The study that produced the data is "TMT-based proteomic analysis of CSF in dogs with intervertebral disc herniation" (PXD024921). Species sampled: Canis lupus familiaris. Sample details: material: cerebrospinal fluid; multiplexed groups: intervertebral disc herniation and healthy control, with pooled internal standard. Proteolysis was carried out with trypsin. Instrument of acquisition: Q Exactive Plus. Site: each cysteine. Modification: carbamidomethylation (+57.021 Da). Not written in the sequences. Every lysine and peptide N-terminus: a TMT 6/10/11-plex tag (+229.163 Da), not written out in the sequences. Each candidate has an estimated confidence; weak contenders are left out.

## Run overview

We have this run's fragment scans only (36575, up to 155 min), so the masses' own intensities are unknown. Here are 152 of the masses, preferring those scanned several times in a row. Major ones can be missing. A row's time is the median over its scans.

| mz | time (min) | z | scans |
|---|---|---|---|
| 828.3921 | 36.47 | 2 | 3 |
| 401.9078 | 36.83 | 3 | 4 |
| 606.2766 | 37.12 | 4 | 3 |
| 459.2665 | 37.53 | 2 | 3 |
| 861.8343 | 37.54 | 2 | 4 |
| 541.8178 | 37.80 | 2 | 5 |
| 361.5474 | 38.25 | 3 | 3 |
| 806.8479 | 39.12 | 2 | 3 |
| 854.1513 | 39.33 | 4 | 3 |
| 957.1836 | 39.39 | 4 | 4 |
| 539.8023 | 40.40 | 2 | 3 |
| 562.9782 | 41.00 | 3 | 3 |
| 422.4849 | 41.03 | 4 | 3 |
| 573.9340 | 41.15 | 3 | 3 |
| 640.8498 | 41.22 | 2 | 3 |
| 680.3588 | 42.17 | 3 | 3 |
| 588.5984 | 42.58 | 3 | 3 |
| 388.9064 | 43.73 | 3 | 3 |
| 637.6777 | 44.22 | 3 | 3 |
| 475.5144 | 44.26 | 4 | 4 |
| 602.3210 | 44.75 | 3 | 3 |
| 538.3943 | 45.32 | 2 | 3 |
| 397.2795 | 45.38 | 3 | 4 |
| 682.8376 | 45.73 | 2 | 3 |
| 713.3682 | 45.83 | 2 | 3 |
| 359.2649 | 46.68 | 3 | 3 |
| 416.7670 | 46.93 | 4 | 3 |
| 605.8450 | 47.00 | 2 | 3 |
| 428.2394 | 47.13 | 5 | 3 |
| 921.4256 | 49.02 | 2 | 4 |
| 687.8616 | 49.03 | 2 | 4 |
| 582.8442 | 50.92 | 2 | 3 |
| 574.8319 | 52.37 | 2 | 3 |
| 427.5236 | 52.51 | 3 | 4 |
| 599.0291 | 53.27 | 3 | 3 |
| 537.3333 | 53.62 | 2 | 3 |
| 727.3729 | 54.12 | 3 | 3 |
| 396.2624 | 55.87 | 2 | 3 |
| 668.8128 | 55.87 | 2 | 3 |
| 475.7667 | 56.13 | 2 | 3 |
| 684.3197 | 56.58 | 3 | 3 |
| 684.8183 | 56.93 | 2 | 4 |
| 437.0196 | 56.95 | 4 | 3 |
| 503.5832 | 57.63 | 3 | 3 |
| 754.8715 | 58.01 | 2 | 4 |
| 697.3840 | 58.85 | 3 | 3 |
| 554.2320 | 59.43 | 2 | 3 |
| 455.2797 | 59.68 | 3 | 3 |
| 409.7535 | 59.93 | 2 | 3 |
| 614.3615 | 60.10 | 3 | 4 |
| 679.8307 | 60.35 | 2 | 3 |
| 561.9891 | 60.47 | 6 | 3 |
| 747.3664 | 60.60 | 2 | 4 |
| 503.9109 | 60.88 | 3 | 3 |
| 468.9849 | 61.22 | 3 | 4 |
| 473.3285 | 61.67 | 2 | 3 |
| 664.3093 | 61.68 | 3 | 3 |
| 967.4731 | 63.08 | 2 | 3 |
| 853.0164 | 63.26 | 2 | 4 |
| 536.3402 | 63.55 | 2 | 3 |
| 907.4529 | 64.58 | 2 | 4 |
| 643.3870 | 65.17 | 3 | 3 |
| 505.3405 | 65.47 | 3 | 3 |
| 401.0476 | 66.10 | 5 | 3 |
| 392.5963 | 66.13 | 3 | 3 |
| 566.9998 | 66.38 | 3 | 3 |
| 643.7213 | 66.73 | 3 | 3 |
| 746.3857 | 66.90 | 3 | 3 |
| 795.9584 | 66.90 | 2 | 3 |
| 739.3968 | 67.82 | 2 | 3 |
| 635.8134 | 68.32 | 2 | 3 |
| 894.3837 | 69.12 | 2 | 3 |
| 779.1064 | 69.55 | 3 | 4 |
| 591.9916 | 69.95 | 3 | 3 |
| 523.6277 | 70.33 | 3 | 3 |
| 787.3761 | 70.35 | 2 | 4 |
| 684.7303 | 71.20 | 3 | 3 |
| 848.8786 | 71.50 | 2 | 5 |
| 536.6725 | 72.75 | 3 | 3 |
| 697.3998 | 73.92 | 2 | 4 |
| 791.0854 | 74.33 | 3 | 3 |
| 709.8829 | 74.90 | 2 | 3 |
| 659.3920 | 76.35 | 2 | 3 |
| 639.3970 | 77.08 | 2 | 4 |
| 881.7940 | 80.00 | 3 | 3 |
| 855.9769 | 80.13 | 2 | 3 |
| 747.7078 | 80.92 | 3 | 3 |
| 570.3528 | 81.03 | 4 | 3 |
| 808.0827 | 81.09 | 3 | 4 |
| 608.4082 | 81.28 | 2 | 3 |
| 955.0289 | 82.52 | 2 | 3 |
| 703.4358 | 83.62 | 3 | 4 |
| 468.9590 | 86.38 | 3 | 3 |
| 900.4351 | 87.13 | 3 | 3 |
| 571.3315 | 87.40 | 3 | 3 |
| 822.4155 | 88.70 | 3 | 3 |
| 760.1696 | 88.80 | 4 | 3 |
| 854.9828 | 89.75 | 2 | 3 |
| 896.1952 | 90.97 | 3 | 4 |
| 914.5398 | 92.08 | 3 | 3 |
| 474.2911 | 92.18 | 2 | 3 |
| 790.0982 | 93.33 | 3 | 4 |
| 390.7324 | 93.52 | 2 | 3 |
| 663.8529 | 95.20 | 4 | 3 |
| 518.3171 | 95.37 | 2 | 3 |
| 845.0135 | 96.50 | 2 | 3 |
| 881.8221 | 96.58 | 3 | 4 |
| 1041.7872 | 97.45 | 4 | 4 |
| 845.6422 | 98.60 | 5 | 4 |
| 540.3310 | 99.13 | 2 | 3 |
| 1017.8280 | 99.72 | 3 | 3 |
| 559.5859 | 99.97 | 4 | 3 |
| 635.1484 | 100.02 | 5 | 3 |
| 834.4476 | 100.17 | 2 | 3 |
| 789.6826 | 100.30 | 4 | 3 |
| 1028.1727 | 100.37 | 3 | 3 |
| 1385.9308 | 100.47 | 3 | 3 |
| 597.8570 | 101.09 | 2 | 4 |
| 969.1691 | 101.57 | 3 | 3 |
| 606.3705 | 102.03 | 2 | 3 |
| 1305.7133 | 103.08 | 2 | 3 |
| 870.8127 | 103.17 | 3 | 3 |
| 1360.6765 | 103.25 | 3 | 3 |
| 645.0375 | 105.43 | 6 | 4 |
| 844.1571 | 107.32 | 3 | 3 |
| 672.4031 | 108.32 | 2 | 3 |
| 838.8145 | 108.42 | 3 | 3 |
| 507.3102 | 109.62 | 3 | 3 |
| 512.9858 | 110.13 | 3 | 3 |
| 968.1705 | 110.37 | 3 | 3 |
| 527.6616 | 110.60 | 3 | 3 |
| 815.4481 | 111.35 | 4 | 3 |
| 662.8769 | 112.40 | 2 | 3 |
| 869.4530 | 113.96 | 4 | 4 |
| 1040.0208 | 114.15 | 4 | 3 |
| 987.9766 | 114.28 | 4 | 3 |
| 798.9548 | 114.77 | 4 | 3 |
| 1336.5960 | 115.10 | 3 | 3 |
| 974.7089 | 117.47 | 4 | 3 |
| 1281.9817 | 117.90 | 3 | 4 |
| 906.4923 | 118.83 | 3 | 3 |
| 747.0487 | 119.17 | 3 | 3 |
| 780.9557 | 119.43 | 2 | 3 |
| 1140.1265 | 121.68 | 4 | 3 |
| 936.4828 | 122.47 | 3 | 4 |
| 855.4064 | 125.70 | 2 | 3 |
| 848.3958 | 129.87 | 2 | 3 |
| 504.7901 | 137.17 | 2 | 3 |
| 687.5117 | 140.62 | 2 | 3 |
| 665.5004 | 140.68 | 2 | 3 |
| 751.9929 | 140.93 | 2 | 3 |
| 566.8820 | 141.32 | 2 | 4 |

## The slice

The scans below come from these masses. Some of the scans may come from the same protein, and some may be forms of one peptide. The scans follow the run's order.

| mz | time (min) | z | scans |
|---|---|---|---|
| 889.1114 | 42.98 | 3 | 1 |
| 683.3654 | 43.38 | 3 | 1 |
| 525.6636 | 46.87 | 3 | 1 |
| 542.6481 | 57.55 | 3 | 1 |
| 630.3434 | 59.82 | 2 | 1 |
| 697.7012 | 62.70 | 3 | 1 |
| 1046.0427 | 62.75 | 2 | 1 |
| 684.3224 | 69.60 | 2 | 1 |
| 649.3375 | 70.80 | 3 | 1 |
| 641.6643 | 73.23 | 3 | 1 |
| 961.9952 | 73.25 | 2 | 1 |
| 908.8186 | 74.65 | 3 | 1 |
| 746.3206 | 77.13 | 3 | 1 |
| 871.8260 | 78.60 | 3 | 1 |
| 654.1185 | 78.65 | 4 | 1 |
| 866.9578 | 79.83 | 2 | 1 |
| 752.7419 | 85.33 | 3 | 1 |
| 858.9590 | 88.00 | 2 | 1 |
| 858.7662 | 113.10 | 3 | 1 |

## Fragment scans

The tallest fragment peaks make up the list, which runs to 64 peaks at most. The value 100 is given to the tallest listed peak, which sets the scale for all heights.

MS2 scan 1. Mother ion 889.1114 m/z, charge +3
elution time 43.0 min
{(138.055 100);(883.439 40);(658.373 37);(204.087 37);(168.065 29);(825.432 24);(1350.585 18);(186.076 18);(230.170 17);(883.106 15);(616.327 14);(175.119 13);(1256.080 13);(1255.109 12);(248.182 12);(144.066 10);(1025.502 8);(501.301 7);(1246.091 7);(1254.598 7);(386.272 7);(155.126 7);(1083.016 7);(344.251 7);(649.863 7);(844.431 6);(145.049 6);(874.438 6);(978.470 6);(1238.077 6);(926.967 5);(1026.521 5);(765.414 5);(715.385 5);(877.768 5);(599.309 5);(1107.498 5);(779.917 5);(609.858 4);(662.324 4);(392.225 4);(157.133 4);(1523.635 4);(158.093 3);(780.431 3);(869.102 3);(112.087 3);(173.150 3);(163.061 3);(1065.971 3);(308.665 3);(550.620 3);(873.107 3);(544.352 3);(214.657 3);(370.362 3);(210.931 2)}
Fragment annotation:
112.09: imm(R-NH3)
158.09: y1-NH3
175.12: y1
230.17: tag ion
308.67: b3++
386.27: b1
501.30: b2
599.31: b3-NH3
616.33: b3
649.86: b8-NH3++
658.37: b8++
662.32: y7
715.39: b9++
779.92: b10++
844.43: b11++
883.11: prec-H2O+++
883.44: prec-NH3+++
978.47: y10
1025.50: y18++
1083.02: y19++
1107.50: y11
1246.09: b20++
1350.59: y13
First choice: RDDLGKGDNEESTQTGNAGSR (fairly high, 90%)
Source protein: Superoxide dismutase [Cu-Zn] (A0A8C0Z6C8)

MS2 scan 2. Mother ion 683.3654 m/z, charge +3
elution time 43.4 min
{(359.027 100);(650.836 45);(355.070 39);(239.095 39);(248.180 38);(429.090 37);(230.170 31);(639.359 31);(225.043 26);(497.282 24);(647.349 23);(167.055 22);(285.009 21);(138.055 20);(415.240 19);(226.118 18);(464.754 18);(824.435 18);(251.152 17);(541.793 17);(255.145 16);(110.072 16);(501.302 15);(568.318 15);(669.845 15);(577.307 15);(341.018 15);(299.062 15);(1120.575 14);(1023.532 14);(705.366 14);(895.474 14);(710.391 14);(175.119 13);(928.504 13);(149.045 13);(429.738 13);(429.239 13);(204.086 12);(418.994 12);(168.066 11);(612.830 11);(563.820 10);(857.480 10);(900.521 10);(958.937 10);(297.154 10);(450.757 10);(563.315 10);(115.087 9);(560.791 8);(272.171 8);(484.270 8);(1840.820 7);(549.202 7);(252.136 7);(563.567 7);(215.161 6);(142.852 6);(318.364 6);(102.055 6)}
Fragment annotation:
175.12: y1
226.12: internal-APG
230.17: tag ion
251.15: b2++
255.15: y2-NH3
272.17: y2
297.15: internal-APQ
429.24: b6++
429.74: b6++ 13C
464.75: b7++
484.27: b2-NH3
497.28: y4
501.30: b2
541.79: b9++
560.79: y12++
568.32: y5
577.31: b10++
612.83: b11++
639.36: y6
669.85: b12++
705.37: b13++
710.39: y7
824.44: y8
895.47: y9
928.50: b7
1023.53: y11
1120.58: y12
First choice: RDPGTTAPGAANAAAPQPR (high, 99%)
Source protein: Lysyl oxidase homolog (LOX, A0A8C0Q980)

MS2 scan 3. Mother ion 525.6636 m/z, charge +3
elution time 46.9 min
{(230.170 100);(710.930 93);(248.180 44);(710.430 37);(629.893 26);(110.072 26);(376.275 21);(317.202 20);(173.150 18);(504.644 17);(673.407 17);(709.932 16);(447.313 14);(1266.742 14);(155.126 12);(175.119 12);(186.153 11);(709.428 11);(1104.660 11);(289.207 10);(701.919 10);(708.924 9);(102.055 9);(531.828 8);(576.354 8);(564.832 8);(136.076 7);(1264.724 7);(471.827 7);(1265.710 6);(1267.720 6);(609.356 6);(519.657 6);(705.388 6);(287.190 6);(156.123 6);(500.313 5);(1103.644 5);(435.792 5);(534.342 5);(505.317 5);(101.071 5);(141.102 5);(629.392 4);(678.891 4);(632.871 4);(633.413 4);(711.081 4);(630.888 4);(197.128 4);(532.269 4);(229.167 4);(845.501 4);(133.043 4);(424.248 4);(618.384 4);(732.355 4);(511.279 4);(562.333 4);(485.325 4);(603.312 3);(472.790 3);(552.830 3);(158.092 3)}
Fragment annotation:
102.06: imm(E)
230.17: tag ion
289.21: a1
317.20: b1
376.28: y1
435.79: b4++
447.31: y2
485.33: a3
500.31: b5++
519.66: prec-H2O+++
531.83: y5++
564.83: b6++
576.35: y3
629.89: y7++
705.39: y4
First choice: SPVKEEAK (high, 99%)
Source protein: Neurofilament heavy polypeptide (NEFH, A0A8C0PEI6)

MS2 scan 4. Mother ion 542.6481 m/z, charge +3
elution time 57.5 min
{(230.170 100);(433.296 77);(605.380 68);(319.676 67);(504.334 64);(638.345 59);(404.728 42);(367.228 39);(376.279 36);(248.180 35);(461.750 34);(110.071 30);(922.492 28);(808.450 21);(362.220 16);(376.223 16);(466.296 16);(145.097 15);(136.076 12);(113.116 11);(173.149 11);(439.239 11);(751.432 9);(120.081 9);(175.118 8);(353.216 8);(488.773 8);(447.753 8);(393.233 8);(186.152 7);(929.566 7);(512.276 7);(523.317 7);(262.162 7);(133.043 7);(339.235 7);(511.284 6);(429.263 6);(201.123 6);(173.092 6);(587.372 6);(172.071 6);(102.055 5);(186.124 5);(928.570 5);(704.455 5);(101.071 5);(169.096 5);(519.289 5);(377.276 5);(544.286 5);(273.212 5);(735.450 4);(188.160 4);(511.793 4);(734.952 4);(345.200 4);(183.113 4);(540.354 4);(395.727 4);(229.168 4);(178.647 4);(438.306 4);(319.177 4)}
Fragment annotation:
110.07: imm(H)
145.10: internal-TA-CO
172.07: internal-GN
173.09: internal-TA
183.11: internal-VT-H2O
201.12: internal-VT
230.17: tag ion
262.16: b3++
319.68: b4++
339.24: a1
367.23: b1
376.28: y1
395.73: b6-H2O++
404.73: b6++
433.30: y2
438.31: a2
461.75: b7++
466.30: b2
504.33: y3
511.28: b8++
523.32: b3
587.37: y4-H2O
605.38: y4
638.35: b4
704.46: y5
751.43: b5
808.45: b6
922.49: b7
First choice: HVGDLGNVTAGK (high, 99%)
Source protein: Superoxide dismutase [Cu-Zn] (A0A8C0Z6C8)

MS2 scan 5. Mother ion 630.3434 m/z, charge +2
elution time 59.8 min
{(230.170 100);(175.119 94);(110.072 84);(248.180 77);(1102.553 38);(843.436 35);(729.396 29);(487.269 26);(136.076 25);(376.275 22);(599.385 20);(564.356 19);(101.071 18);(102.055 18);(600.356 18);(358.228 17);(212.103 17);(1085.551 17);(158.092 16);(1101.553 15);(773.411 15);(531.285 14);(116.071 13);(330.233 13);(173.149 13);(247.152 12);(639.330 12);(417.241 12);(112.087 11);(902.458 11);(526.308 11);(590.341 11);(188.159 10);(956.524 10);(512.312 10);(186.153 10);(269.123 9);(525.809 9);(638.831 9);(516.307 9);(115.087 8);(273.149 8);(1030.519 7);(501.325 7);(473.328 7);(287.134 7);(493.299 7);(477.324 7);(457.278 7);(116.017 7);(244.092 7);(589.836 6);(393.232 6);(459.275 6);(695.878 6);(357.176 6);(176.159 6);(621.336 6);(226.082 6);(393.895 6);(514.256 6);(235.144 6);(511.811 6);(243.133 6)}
Fragment annotation:
101.07: imm(Q)
102.06: imm(E)
112.09: imm(R-NH3)
158.09: y1-NH3
175.12: y1
230.17: tag ion
287.13: y2-NH3
330.23: a1
357.18: internal-LEN
358.23: b1
417.24: y3
459.28: a2
487.27: b2
514.26: y4-NH3
531.29: y4
600.36: b3
621.34: prec-H2O++
729.40: b4
773.41: y6
843.44: b5
902.46: y7
956.52: b6
1085.55: b7
First choice: QELENLER (high, 99%)
Source protein: Dickkopf-related protein 3 (DKK3, A0A8P0NAE2)

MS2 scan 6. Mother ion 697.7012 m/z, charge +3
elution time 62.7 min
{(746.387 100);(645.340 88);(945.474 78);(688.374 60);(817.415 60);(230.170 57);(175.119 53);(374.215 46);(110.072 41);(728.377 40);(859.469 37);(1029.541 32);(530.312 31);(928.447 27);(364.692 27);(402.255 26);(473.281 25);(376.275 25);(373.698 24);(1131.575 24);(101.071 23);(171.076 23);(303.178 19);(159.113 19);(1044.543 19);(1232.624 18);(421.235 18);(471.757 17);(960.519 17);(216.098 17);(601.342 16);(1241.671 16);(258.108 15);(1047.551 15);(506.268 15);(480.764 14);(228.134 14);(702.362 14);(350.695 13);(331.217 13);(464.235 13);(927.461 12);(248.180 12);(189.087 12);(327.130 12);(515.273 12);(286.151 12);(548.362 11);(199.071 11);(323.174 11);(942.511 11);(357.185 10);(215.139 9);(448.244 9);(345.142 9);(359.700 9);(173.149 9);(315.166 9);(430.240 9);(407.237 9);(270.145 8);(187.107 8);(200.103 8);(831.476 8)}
Fragment annotation:
101.07: imm(Q)
159.11: internal-SV-CO
171.08: internal-TS-H2O
175.12: y1
187.11: internal-SV
189.09: internal-TS
200.10: internal-AQ
215.14: internal-TL
216.10: internal-SQ
228.13: internal-VQ
230.17: tag ion
258.11: internal-QE
286.15: y2-NH3
303.18: y2
315.17: internal-SVQ
327.13: internal-QDT-H2O
331.22: b1
345.14: internal-QDT
357.19: y3-NH3
374.22: y3
402.26: b2
464.24: y8-H2O++
473.28: y4
530.31: b3
601.34: y5
645.34: b4
688.37: y6
728.38: b5-H2O
746.39: b5
817.42: y7
831.48: a6
859.47: b6
927.46: y8-H2O
928.45: y8-NH3
942.51: b7-H2O
945.47: y8
960.52: b7
1029.54: b8-H2O
1044.54: y9
1047.55: b8
1131.58: y10
1232.62: y11
First choice: TAQDTLTSVQESQVAQR (high, 99%)
Source protein: Apolipoprotein C-III (APOC3, P12279)

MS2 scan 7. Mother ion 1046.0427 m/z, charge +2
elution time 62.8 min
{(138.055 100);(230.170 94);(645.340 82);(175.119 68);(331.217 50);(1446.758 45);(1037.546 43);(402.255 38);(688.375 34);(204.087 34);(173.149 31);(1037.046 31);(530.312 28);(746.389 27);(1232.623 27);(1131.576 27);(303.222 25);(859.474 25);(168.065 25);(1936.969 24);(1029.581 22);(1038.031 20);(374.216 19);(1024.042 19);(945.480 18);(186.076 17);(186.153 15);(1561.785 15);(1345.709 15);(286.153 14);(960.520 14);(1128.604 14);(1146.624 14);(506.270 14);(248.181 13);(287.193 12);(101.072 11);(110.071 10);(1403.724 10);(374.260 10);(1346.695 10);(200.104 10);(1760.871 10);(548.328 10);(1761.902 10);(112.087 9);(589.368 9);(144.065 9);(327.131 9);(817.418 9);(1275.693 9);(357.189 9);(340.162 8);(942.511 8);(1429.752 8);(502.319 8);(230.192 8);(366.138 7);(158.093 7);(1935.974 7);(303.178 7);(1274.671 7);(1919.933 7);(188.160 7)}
Same neutral mass as scan 6, in a different charge state and at about the same time. The peaks in common include scan 6's y1, y2, y3, y6, y7, y8, y10 and y11.
Fragment annotation:
101.07: imm(Q)
112.09: imm(R-NH3)
158.09: y1-NH3
175.12: y1
200.10: internal-AQ
230.17: tag ion
286.15: y2-NH3
303.18: y2
303.22: a1
331.22: b1
357.19: y3-NH3
374.22: y3
374.26: a2
402.26: b2
502.32: a3
530.31: b3
645.34: b4
688.38: y6
746.39: b5
817.42: y7
859.47: b6
942.51: b7-H2O
945.48: y8
960.52: b7
1037.05: prec-H2O++
1037.55: prec-H2O++ 13C
1128.60: b9-H2O
1131.58: y10
1146.62: b9
1232.62: y11
1274.67: b10
1345.71: y12
1403.72: b11
1446.76: y13
1561.79: y14
1760.87: y16
First choice: TAQDTLTSVQESQVAQR (high, 99%)
Source protein: Apolipoprotein C-III (APOC3, P12279)

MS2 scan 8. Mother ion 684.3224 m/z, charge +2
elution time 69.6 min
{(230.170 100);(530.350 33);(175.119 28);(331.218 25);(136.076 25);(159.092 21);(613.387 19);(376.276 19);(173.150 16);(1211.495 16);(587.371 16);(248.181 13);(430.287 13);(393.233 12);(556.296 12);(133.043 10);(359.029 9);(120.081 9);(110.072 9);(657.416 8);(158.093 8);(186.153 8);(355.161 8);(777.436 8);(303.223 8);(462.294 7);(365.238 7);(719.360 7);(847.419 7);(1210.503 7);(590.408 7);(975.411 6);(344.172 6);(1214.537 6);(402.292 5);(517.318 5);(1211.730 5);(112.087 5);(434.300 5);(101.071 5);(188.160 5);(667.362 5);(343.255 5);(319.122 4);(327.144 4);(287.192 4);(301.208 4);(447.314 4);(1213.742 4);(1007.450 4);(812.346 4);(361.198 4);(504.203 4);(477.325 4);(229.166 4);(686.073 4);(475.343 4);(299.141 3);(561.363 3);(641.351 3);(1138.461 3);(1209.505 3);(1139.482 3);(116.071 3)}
Fragment annotation:
101.07: imm(Q)
112.09: imm(R-NH3)
133.04: imm(C(cam))
136.08: imm(Y)
158.09: y1-NH3
159.09: imm(W)
175.12: y1
230.17: tag ion
344.17: y2-NH3
361.20: y2
365.24: a1
393.23: b1
504.20: y3-NH3
556.30: b2
719.36: b3
812.35: y5
847.42: b4
975.41: y6
1007.45: b5
First choice: YYYQCWR (high, 99%)
Source protein: MAC-inhibitory protein (A0A8C0P373)

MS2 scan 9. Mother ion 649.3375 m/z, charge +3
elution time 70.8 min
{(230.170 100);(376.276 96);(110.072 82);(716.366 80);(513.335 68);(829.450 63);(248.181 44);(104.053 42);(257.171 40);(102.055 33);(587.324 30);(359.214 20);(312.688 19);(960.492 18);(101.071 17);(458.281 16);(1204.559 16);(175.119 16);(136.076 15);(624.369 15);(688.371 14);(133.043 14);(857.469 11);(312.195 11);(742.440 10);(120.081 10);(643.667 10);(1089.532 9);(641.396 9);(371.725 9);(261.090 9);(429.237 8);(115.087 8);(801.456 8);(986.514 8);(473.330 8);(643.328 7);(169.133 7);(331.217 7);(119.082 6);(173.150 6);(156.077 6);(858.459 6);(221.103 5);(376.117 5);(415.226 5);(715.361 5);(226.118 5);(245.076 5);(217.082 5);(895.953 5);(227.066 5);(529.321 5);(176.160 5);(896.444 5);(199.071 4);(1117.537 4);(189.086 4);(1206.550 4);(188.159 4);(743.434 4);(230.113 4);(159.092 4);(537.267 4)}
Fragment annotation:
101.07: imm(Q)
102.06: imm(E)
104.05: imm(M)
110.07: imm(H)
189.09: internal-DT-CO
199.07: internal-DT-H2O
217.08: internal-DT
227.07: internal-ED-H2O
230.11: internal-TQ
230.17: tag ion
245.08: internal-ED
257.17: y2++
261.09: internal-ME
312.69: y3-NH3++
331.22: a1
359.21: b1
371.73: y4++
376.12: internal-MED
376.28: y1
429.24: y5++
458.28: b2
513.34: y2
587.32: b3
624.37: y3-NH3
641.40: y3
643.33: prec-H2O+++
643.67: prec-NH3+++
688.37: a4
716.37: b4
742.44: y4
801.46: a5
829.45: b5
857.47: y5
960.49: b6
986.51: y6
1089.53: b7
1204.56: b8
First choice: EVEELMEDTQHK (high, 99%)
Source protein: Dickkopf-related protein 3 (DKK3, A0A8P0NAE2)

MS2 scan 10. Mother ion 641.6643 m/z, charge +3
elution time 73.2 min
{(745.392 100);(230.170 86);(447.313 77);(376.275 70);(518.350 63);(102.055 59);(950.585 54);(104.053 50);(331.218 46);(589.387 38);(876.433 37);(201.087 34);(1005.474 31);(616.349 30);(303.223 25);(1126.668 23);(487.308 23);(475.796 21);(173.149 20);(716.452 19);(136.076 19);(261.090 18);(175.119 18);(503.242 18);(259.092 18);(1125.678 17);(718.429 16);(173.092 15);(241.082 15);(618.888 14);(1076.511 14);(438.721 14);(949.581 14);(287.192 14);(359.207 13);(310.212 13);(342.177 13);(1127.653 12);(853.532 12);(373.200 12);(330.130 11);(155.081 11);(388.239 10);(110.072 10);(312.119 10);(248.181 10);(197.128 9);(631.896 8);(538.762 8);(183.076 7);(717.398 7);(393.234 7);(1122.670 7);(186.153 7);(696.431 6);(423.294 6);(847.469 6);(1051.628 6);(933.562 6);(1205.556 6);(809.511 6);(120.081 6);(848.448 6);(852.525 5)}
Fragment annotation:
102.06: imm(E)
104.05: imm(M)
173.09: internal-EA-CO
183.08: internal-EA-H2O
201.09: internal-EA
230.17: tag ion
241.08: internal-EE-H2O
259.09: internal-EE
261.09: internal-EM
312.12: internal-EAE-H2O
330.13: internal-EAE
376.28: y1
388.24: b2
447.31: y2
487.31: b3
518.35: y3
589.39: y4
616.35: b4
717.40: a5
718.43: y5
745.39: b5
847.47: y6
876.43: b6
1005.47: b7
1076.51: b8
1205.56: b9
First choice: SAVEEMEAEEAAAK (high, 99%)
Source protein: Dickkopf-related protein 3 (DKK3, A0A8P0NAE2)

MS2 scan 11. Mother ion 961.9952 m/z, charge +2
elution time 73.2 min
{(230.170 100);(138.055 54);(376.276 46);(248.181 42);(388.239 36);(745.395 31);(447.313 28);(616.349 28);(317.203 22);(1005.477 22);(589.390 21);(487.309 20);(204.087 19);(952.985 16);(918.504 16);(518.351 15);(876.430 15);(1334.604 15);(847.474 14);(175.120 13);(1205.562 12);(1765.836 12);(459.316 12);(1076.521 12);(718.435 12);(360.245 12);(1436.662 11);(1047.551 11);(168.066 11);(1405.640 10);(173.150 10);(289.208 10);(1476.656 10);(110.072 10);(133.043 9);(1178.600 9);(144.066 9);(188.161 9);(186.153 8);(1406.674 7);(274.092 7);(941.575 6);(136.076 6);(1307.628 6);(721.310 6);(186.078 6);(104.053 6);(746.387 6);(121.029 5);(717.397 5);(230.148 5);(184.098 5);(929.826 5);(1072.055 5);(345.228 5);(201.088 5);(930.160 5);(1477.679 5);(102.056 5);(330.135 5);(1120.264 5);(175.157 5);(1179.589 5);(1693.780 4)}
Same neutral mass as scan 10, in a different charge state and at about the same time. The peaks in common include that scan's b8, b9, y1, y2, y3, y4, y5 and y6.
Fragment annotation:
102.06: imm(E)
104.05: imm(M)
201.09: internal-EA
230.17: tag ion
289.21: a1
317.20: b1
360.25: a2
376.28: y1
388.24: b2
447.31: y2
459.32: a3
487.31: b3
518.35: y3
589.39: y4
616.35: b4
717.40: a5
718.44: y5
745.40: b5
847.47: y6
876.43: b6
918.50: y7
952.99: prec-H2O++
1005.48: b7
1047.55: y8
1076.52: b8
1178.60: y9
1205.56: b9
1307.63: y10
1334.60: b10
1405.64: b11
1436.66: y11
1476.66: b12
First choice: SAVEEMEAEEAAAK (high, 99%)
Source protein: Dickkopf-related protein 3 (DKK3, A0A8P0NAE2)

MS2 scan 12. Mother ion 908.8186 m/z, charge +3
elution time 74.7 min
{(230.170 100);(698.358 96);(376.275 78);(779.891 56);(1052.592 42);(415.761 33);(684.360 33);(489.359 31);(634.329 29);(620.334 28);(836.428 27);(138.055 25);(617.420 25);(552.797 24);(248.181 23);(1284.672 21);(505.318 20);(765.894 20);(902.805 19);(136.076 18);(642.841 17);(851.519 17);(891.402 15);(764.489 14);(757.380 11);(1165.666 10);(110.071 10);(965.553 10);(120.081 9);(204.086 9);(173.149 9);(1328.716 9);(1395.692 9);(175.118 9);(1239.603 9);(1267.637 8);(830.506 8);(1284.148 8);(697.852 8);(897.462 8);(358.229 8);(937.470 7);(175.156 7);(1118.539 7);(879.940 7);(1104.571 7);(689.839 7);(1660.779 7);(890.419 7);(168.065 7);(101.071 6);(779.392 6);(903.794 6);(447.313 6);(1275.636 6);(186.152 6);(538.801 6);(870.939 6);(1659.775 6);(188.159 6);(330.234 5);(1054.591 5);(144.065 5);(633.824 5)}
Fragment annotation:
101.07: imm(Q)
120.08: imm(F)
136.08: imm(Y)
230.17: tag ion
330.23: a1
358.23: b1
376.28: y1
415.76: b3++
489.36: y2
552.80: b5++
617.42: y3
634.33: b6++
689.84: b7-NH3++
698.36: b7++
764.49: y4
779.89: b8++
830.51: b3
836.43: b9++
851.52: y5
870.94: b10-H2O++
879.94: b10++
902.81: prec-NH3+++
965.55: y6
1052.59: y7
1104.57: b5
1165.67: y8
1267.64: b6
1328.72: y9
1395.69: b7
First choice: QKDCNYQYISNSFQIK selected as M+1 (high, 99%)
Source protein: MAC-inhibitory protein (A0A8C0P373)

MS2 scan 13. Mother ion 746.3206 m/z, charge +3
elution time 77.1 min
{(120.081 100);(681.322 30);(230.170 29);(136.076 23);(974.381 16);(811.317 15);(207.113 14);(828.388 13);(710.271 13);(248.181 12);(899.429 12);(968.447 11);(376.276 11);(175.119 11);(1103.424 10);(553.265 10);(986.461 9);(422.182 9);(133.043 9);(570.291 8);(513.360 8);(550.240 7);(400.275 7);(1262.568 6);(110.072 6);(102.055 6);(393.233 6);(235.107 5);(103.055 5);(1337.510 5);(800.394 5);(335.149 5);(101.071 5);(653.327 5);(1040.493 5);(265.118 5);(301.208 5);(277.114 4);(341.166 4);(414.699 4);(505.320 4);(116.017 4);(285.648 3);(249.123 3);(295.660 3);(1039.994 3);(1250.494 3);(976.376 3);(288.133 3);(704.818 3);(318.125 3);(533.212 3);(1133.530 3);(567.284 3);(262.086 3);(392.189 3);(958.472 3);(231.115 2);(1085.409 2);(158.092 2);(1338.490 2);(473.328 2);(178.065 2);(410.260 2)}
Fragment annotation:
101.07: imm(Q)
102.06: imm(E)
120.08: imm(F)
133.04: imm(C(cam))
136.08: imm(Y)
158.09: y1-NH3
175.12: y1
207.11: internal-SF-CO
230.17: tag ion
235.11: internal-SF
262.09: internal-TC
265.12: internal-YT
318.13: y2-NH3
335.15: y2
393.23: b1
422.18: y3
533.21: y4-NH3
550.24: y4
553.27: b2
653.33: a3
681.32: b3
710.27: y5
800.39: a4
811.32: y6
828.39: b4
899.43: b5
968.45: b6-H2O
974.38: y7
986.46: b6
1085.41: y8-H2O
1103.42: y8
1133.53: b7
1250.49: y9
1262.57: b8
First choice: YCQFASFEYTCQSCR selected as M+1 (high, 99%)
Source protein: Dickkopf-related protein 3 (DKK3, A0A8P0NAE2)

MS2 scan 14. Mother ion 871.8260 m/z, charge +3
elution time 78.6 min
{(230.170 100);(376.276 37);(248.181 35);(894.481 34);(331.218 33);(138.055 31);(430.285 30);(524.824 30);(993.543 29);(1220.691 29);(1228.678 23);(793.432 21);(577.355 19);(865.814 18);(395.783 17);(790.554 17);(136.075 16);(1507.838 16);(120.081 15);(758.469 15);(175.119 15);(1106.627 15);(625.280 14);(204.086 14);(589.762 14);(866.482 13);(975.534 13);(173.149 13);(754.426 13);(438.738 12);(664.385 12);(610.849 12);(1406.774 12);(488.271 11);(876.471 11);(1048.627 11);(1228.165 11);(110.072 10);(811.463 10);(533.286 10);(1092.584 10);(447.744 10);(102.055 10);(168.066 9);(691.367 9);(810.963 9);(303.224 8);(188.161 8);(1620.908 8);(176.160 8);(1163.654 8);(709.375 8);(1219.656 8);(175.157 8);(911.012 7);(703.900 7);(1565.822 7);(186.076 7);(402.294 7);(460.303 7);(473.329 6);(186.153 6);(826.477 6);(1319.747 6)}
Fragment annotation:
102.06: imm(E)
120.08: imm(F)
230.17: tag ion
303.22: a1
331.22: b1
376.28: y1
395.78: y3++
402.29: a2
430.29: b2
460.30: y4++
524.82: y5++
577.36: b3
610.85: y7++
664.39: b4
703.90: y9++
754.43: y10++
790.55: y3
793.43: b5
810.96: y11++
811.46: y11++ 13C
865.81: prec-H2O+++
866.48: a6
876.47: b6-H2O
894.48: b6
911.01: y13++
975.53: y14++
993.54: b7
1048.63: y5
1092.58: y16++
1106.63: b8
1163.65: y6
1220.69: y7
1319.75: y8
1406.77: y9
1507.84: y10
1565.82: b13
1620.91: y11
First choice: TVFSETVITSVGDEEGKK (high, 99%)
Source protein: Dickkopf-related protein 3 (DKK3, A0A8P0NAE2)

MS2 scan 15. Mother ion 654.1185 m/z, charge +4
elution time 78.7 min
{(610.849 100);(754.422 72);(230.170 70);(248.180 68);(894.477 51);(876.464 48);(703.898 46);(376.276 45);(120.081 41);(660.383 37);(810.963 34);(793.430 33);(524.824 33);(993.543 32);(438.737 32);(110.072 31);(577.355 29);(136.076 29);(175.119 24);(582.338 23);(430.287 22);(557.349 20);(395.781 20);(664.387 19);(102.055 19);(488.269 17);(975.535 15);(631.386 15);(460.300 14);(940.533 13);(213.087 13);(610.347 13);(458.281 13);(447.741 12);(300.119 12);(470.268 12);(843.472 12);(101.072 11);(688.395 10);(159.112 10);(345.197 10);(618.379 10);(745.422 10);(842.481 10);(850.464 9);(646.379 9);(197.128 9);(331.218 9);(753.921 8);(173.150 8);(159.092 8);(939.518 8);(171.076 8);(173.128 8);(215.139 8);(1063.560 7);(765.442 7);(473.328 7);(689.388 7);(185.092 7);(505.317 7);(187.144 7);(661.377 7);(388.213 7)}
Same neutral mass as scan 14, at another charge and at about the same time. Recurring here: scan 14's y3++, y4++, y5++, y7++, y9++, y10++, y11++ and y14++.
Fragment annotation:
102.06: imm(E)
120.08: imm(F)
187.14: internal-IT-CO
197.13: internal-IT-H2O
215.14: internal-IT
230.17: tag ion
331.22: b1
376.28: y1
395.78: y3++
430.29: b2
460.30: y4++
524.82: y5++
577.36: b3
582.34: y6++
610.85: y7++
646.38: b4-H2O
660.38: y8++
664.39: b4
703.90: y9++
745.42: y10-H2O++
754.42: y10++
793.43: b5
810.96: y11++
876.46: b6-H2O
894.48: b6
975.54: y14++
993.54: b7
First choice: TVFSETVITSVGDEEGKK (high, 99%)
Source protein: Dickkopf-related protein 3 (DKK3, A0A8P0NAE2)

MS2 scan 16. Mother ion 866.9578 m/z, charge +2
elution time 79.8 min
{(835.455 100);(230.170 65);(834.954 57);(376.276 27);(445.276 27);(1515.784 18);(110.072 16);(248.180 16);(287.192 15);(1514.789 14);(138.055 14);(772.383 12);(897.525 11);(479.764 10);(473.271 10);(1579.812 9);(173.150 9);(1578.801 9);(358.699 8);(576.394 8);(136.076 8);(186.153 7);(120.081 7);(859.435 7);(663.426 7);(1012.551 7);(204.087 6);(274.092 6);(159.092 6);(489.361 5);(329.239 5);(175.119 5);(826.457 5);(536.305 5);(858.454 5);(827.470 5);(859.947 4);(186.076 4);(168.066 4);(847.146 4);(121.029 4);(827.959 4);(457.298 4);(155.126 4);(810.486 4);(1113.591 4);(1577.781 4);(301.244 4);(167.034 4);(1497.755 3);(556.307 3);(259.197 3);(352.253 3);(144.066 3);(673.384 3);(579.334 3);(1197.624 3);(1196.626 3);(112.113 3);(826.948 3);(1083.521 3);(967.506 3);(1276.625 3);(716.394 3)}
Fragment annotation:
120.08: imm(F)
159.09: imm(W)
230.17: tag ion
259.20: a1
287.19: b1
376.28: y1
445.28: a2
473.27: b2
489.36: y2
556.31: b3-CH4SO
576.39: y3
663.43: y4
772.38: b5-CH4SO
810.49: y5
834.95: prec-CH4SO++
835.46: prec-CH4SO++ 13C
897.53: y6
1012.55: y7
1113.59: y8
First choice: GWM[+15.9949]TDSFSSLK (fairly high, 90%)
Source protein: Apolipoprotein C-III (APOC3, P12279)

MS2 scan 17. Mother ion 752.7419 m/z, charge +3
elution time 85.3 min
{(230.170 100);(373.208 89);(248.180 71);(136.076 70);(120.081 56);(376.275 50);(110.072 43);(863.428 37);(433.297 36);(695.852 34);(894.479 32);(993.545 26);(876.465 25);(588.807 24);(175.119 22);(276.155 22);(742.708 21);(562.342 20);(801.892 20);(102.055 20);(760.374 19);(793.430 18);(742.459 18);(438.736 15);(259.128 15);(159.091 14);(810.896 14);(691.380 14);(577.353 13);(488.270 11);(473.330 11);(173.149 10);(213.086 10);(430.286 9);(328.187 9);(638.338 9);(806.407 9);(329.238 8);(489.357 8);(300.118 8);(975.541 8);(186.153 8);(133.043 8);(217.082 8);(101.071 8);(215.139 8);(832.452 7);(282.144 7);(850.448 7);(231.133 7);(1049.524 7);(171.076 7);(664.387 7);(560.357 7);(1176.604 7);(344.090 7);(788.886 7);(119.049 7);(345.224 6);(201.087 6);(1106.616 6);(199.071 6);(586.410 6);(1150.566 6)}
Against scan 15, the neutral mass is about 357.24 Da lighter. The peaks in common include that scan's b2, b3, b4, b5, b6, b7 and y1.
Fragment annotation:
102.06: imm(E)
120.08: imm(F)
230.17: tag ion
376.28: y1
430.29: b2
433.30: y2
562.34: y3
577.35: b3
664.39: b4
691.38: y4
793.43: b5
806.41: y5
863.43: y6
876.47: b6-H2O
894.48: b6
975.54: b7-H2O
993.55: b7
1049.52: y8
1106.62: b8
1150.57: y9
First choice: TVFSETVITSVGDEEGK (high, 98%)
Source protein: Dickkopf-related protein 3 (DKK3, A0A8P0NAE2)

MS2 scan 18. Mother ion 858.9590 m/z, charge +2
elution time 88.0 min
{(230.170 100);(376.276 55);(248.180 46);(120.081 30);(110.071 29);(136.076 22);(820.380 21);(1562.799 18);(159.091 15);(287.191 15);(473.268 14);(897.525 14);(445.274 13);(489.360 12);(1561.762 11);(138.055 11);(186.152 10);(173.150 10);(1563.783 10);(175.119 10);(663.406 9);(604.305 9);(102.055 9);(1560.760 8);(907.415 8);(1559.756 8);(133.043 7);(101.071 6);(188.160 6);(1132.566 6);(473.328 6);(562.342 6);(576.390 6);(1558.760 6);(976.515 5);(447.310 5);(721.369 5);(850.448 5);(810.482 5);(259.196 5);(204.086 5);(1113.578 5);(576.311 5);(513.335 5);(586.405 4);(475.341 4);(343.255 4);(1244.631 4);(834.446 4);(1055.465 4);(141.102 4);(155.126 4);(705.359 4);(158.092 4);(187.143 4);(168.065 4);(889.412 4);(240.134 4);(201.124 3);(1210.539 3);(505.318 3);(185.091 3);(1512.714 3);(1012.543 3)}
Compared with scan 16, the neutral mass is about 16.00 Da lighter. The peaks in common include that scan's b2, y1, y2, y3, y5, y6, y7 and y8.
Fragment annotation:
120.08: imm(F)
159.09: imm(W)
230.17: tag ion
259.20: a1
287.19: b1
376.28: y1
445.27: a2
473.27: b2
489.36: y2
576.31: a3
576.39: y3
604.31: b3
705.36: b4
810.48: y5
820.38: b5
850.45: prec-NH3++
889.41: b6-H2O
897.53: y6
907.42: b6
1012.54: y7
1113.58: y8
1210.54: b9-H2O
1244.63: y9
First choice: GWMTDSFSSLK (high, 99%)
Source protein: Apolipoprotein C-III (APOC3, P12279)

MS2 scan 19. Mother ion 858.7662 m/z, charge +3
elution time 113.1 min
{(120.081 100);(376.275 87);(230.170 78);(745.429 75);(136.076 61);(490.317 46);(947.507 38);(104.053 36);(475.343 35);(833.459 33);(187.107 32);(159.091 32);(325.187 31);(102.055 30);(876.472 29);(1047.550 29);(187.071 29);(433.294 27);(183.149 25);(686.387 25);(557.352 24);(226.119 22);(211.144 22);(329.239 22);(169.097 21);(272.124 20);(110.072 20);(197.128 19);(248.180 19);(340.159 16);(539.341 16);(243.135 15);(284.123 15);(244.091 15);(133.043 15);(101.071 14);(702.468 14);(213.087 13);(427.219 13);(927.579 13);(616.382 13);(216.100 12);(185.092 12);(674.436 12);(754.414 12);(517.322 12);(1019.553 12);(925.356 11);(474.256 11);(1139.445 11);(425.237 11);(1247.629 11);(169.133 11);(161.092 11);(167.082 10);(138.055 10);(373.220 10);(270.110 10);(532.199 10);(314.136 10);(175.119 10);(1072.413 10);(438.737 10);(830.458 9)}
Fragment annotation:
102.06: imm(E)
104.05: imm(M)
230.17: tag ion
243.14: y2-H2O
517.32: b3
616.38: b4
745.43: b5
876.47: b6
947.51: b7
First choice: SLSVEMALGEPDAPSELLEGGEI selected as M+2 (low, 60%)
Source protein: Dickkopf-related protein 3 (DKK3, A0A8P0NAE2), if the peptide is right

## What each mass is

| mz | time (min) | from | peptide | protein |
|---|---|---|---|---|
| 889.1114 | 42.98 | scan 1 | RDDLGKGDNEESTQTGNAGSR | Superoxide dismutase [Cu-Zn] (A0A8C0Z6C8) |
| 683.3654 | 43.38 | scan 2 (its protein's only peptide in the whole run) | RDPGTTAPGAANAAAPQPR | LOX (rests on one peptide) |
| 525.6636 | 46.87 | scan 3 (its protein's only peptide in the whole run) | SPVKEEAK | NEFH (rests on one peptide) |
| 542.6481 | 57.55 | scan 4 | HVGDLGNVTAGK | Superoxide dismutase [Cu-Zn] (A0A8C0Z6C8) |
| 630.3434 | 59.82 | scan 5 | QELENLER | DKK3 |
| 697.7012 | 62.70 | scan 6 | TAQDTLTSVQESQVAQR | APOC3 |
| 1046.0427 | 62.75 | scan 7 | TAQDTLTSVQESQVAQR | APOC3 |
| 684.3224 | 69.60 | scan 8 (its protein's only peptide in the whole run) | YYYQCWR | MAC-inhibitory protein (A0A8C0P373) (rests on one peptide) |
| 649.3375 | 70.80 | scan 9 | EVEELMEDTQHK | DKK3 |
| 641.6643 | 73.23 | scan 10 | SAVEEMEAEEAAAK | DKK3 |
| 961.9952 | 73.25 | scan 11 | SAVEEMEAEEAAAK | DKK3 |
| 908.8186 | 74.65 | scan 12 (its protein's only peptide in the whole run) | QKDCNYQYISNSFQIK selected as M+1 | MAC-inhibitory protein (A0A8C0P373) (rests on one peptide) |
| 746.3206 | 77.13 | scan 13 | YCQFASFEYTCQSCR selected as M+1 | DKK3 |
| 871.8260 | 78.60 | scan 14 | TVFSETVITSVGDEEGKK | DKK3 |
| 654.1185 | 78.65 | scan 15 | TVFSETVITSVGDEEGKK | DKK3 |
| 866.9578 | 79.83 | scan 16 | GWM[+15.9949]TDSFSSLK | APOC3 |
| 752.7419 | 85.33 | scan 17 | TVFSETVITSVGDEEGK | DKK3 |
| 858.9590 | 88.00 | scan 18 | GWMTDSFSSLK | APOC3 |
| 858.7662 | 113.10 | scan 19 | SLSVEMALGEPDAPSELLEGGEI selected as M+2 (uncertain) | DKK3, if the peptide is right |

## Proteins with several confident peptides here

- Scans 1 and 4: 2 peptides of Superoxide dismutase [Cu-Zn] (A0A8C0Z6C8). These scans cover residues 253-264 and 296-316 of its 326 residues.
- Scans 5, 9, 10, 11, 13, 14, 15 and 17: 6 peptides of Dickkopf-related protein 3 (DKK3, A0A8P0NAE2). These scans cover residues 115-126, 129-142, 187-204, 219-233 and 380-387 of its 410 residues. Scan 19 may belong here too.
- Scans 6, 7, 16 and 18: 2 peptides of Apolipoprotein C-III (APOC3, P12279). These scans cover residues 42-58 and 61-71 of its 100 residues.
- Scans 8 and 12: 2 peptides of MAC-inhibitory protein (A0A8C0P373). These scans cover residues 77-99 of its 139 residues.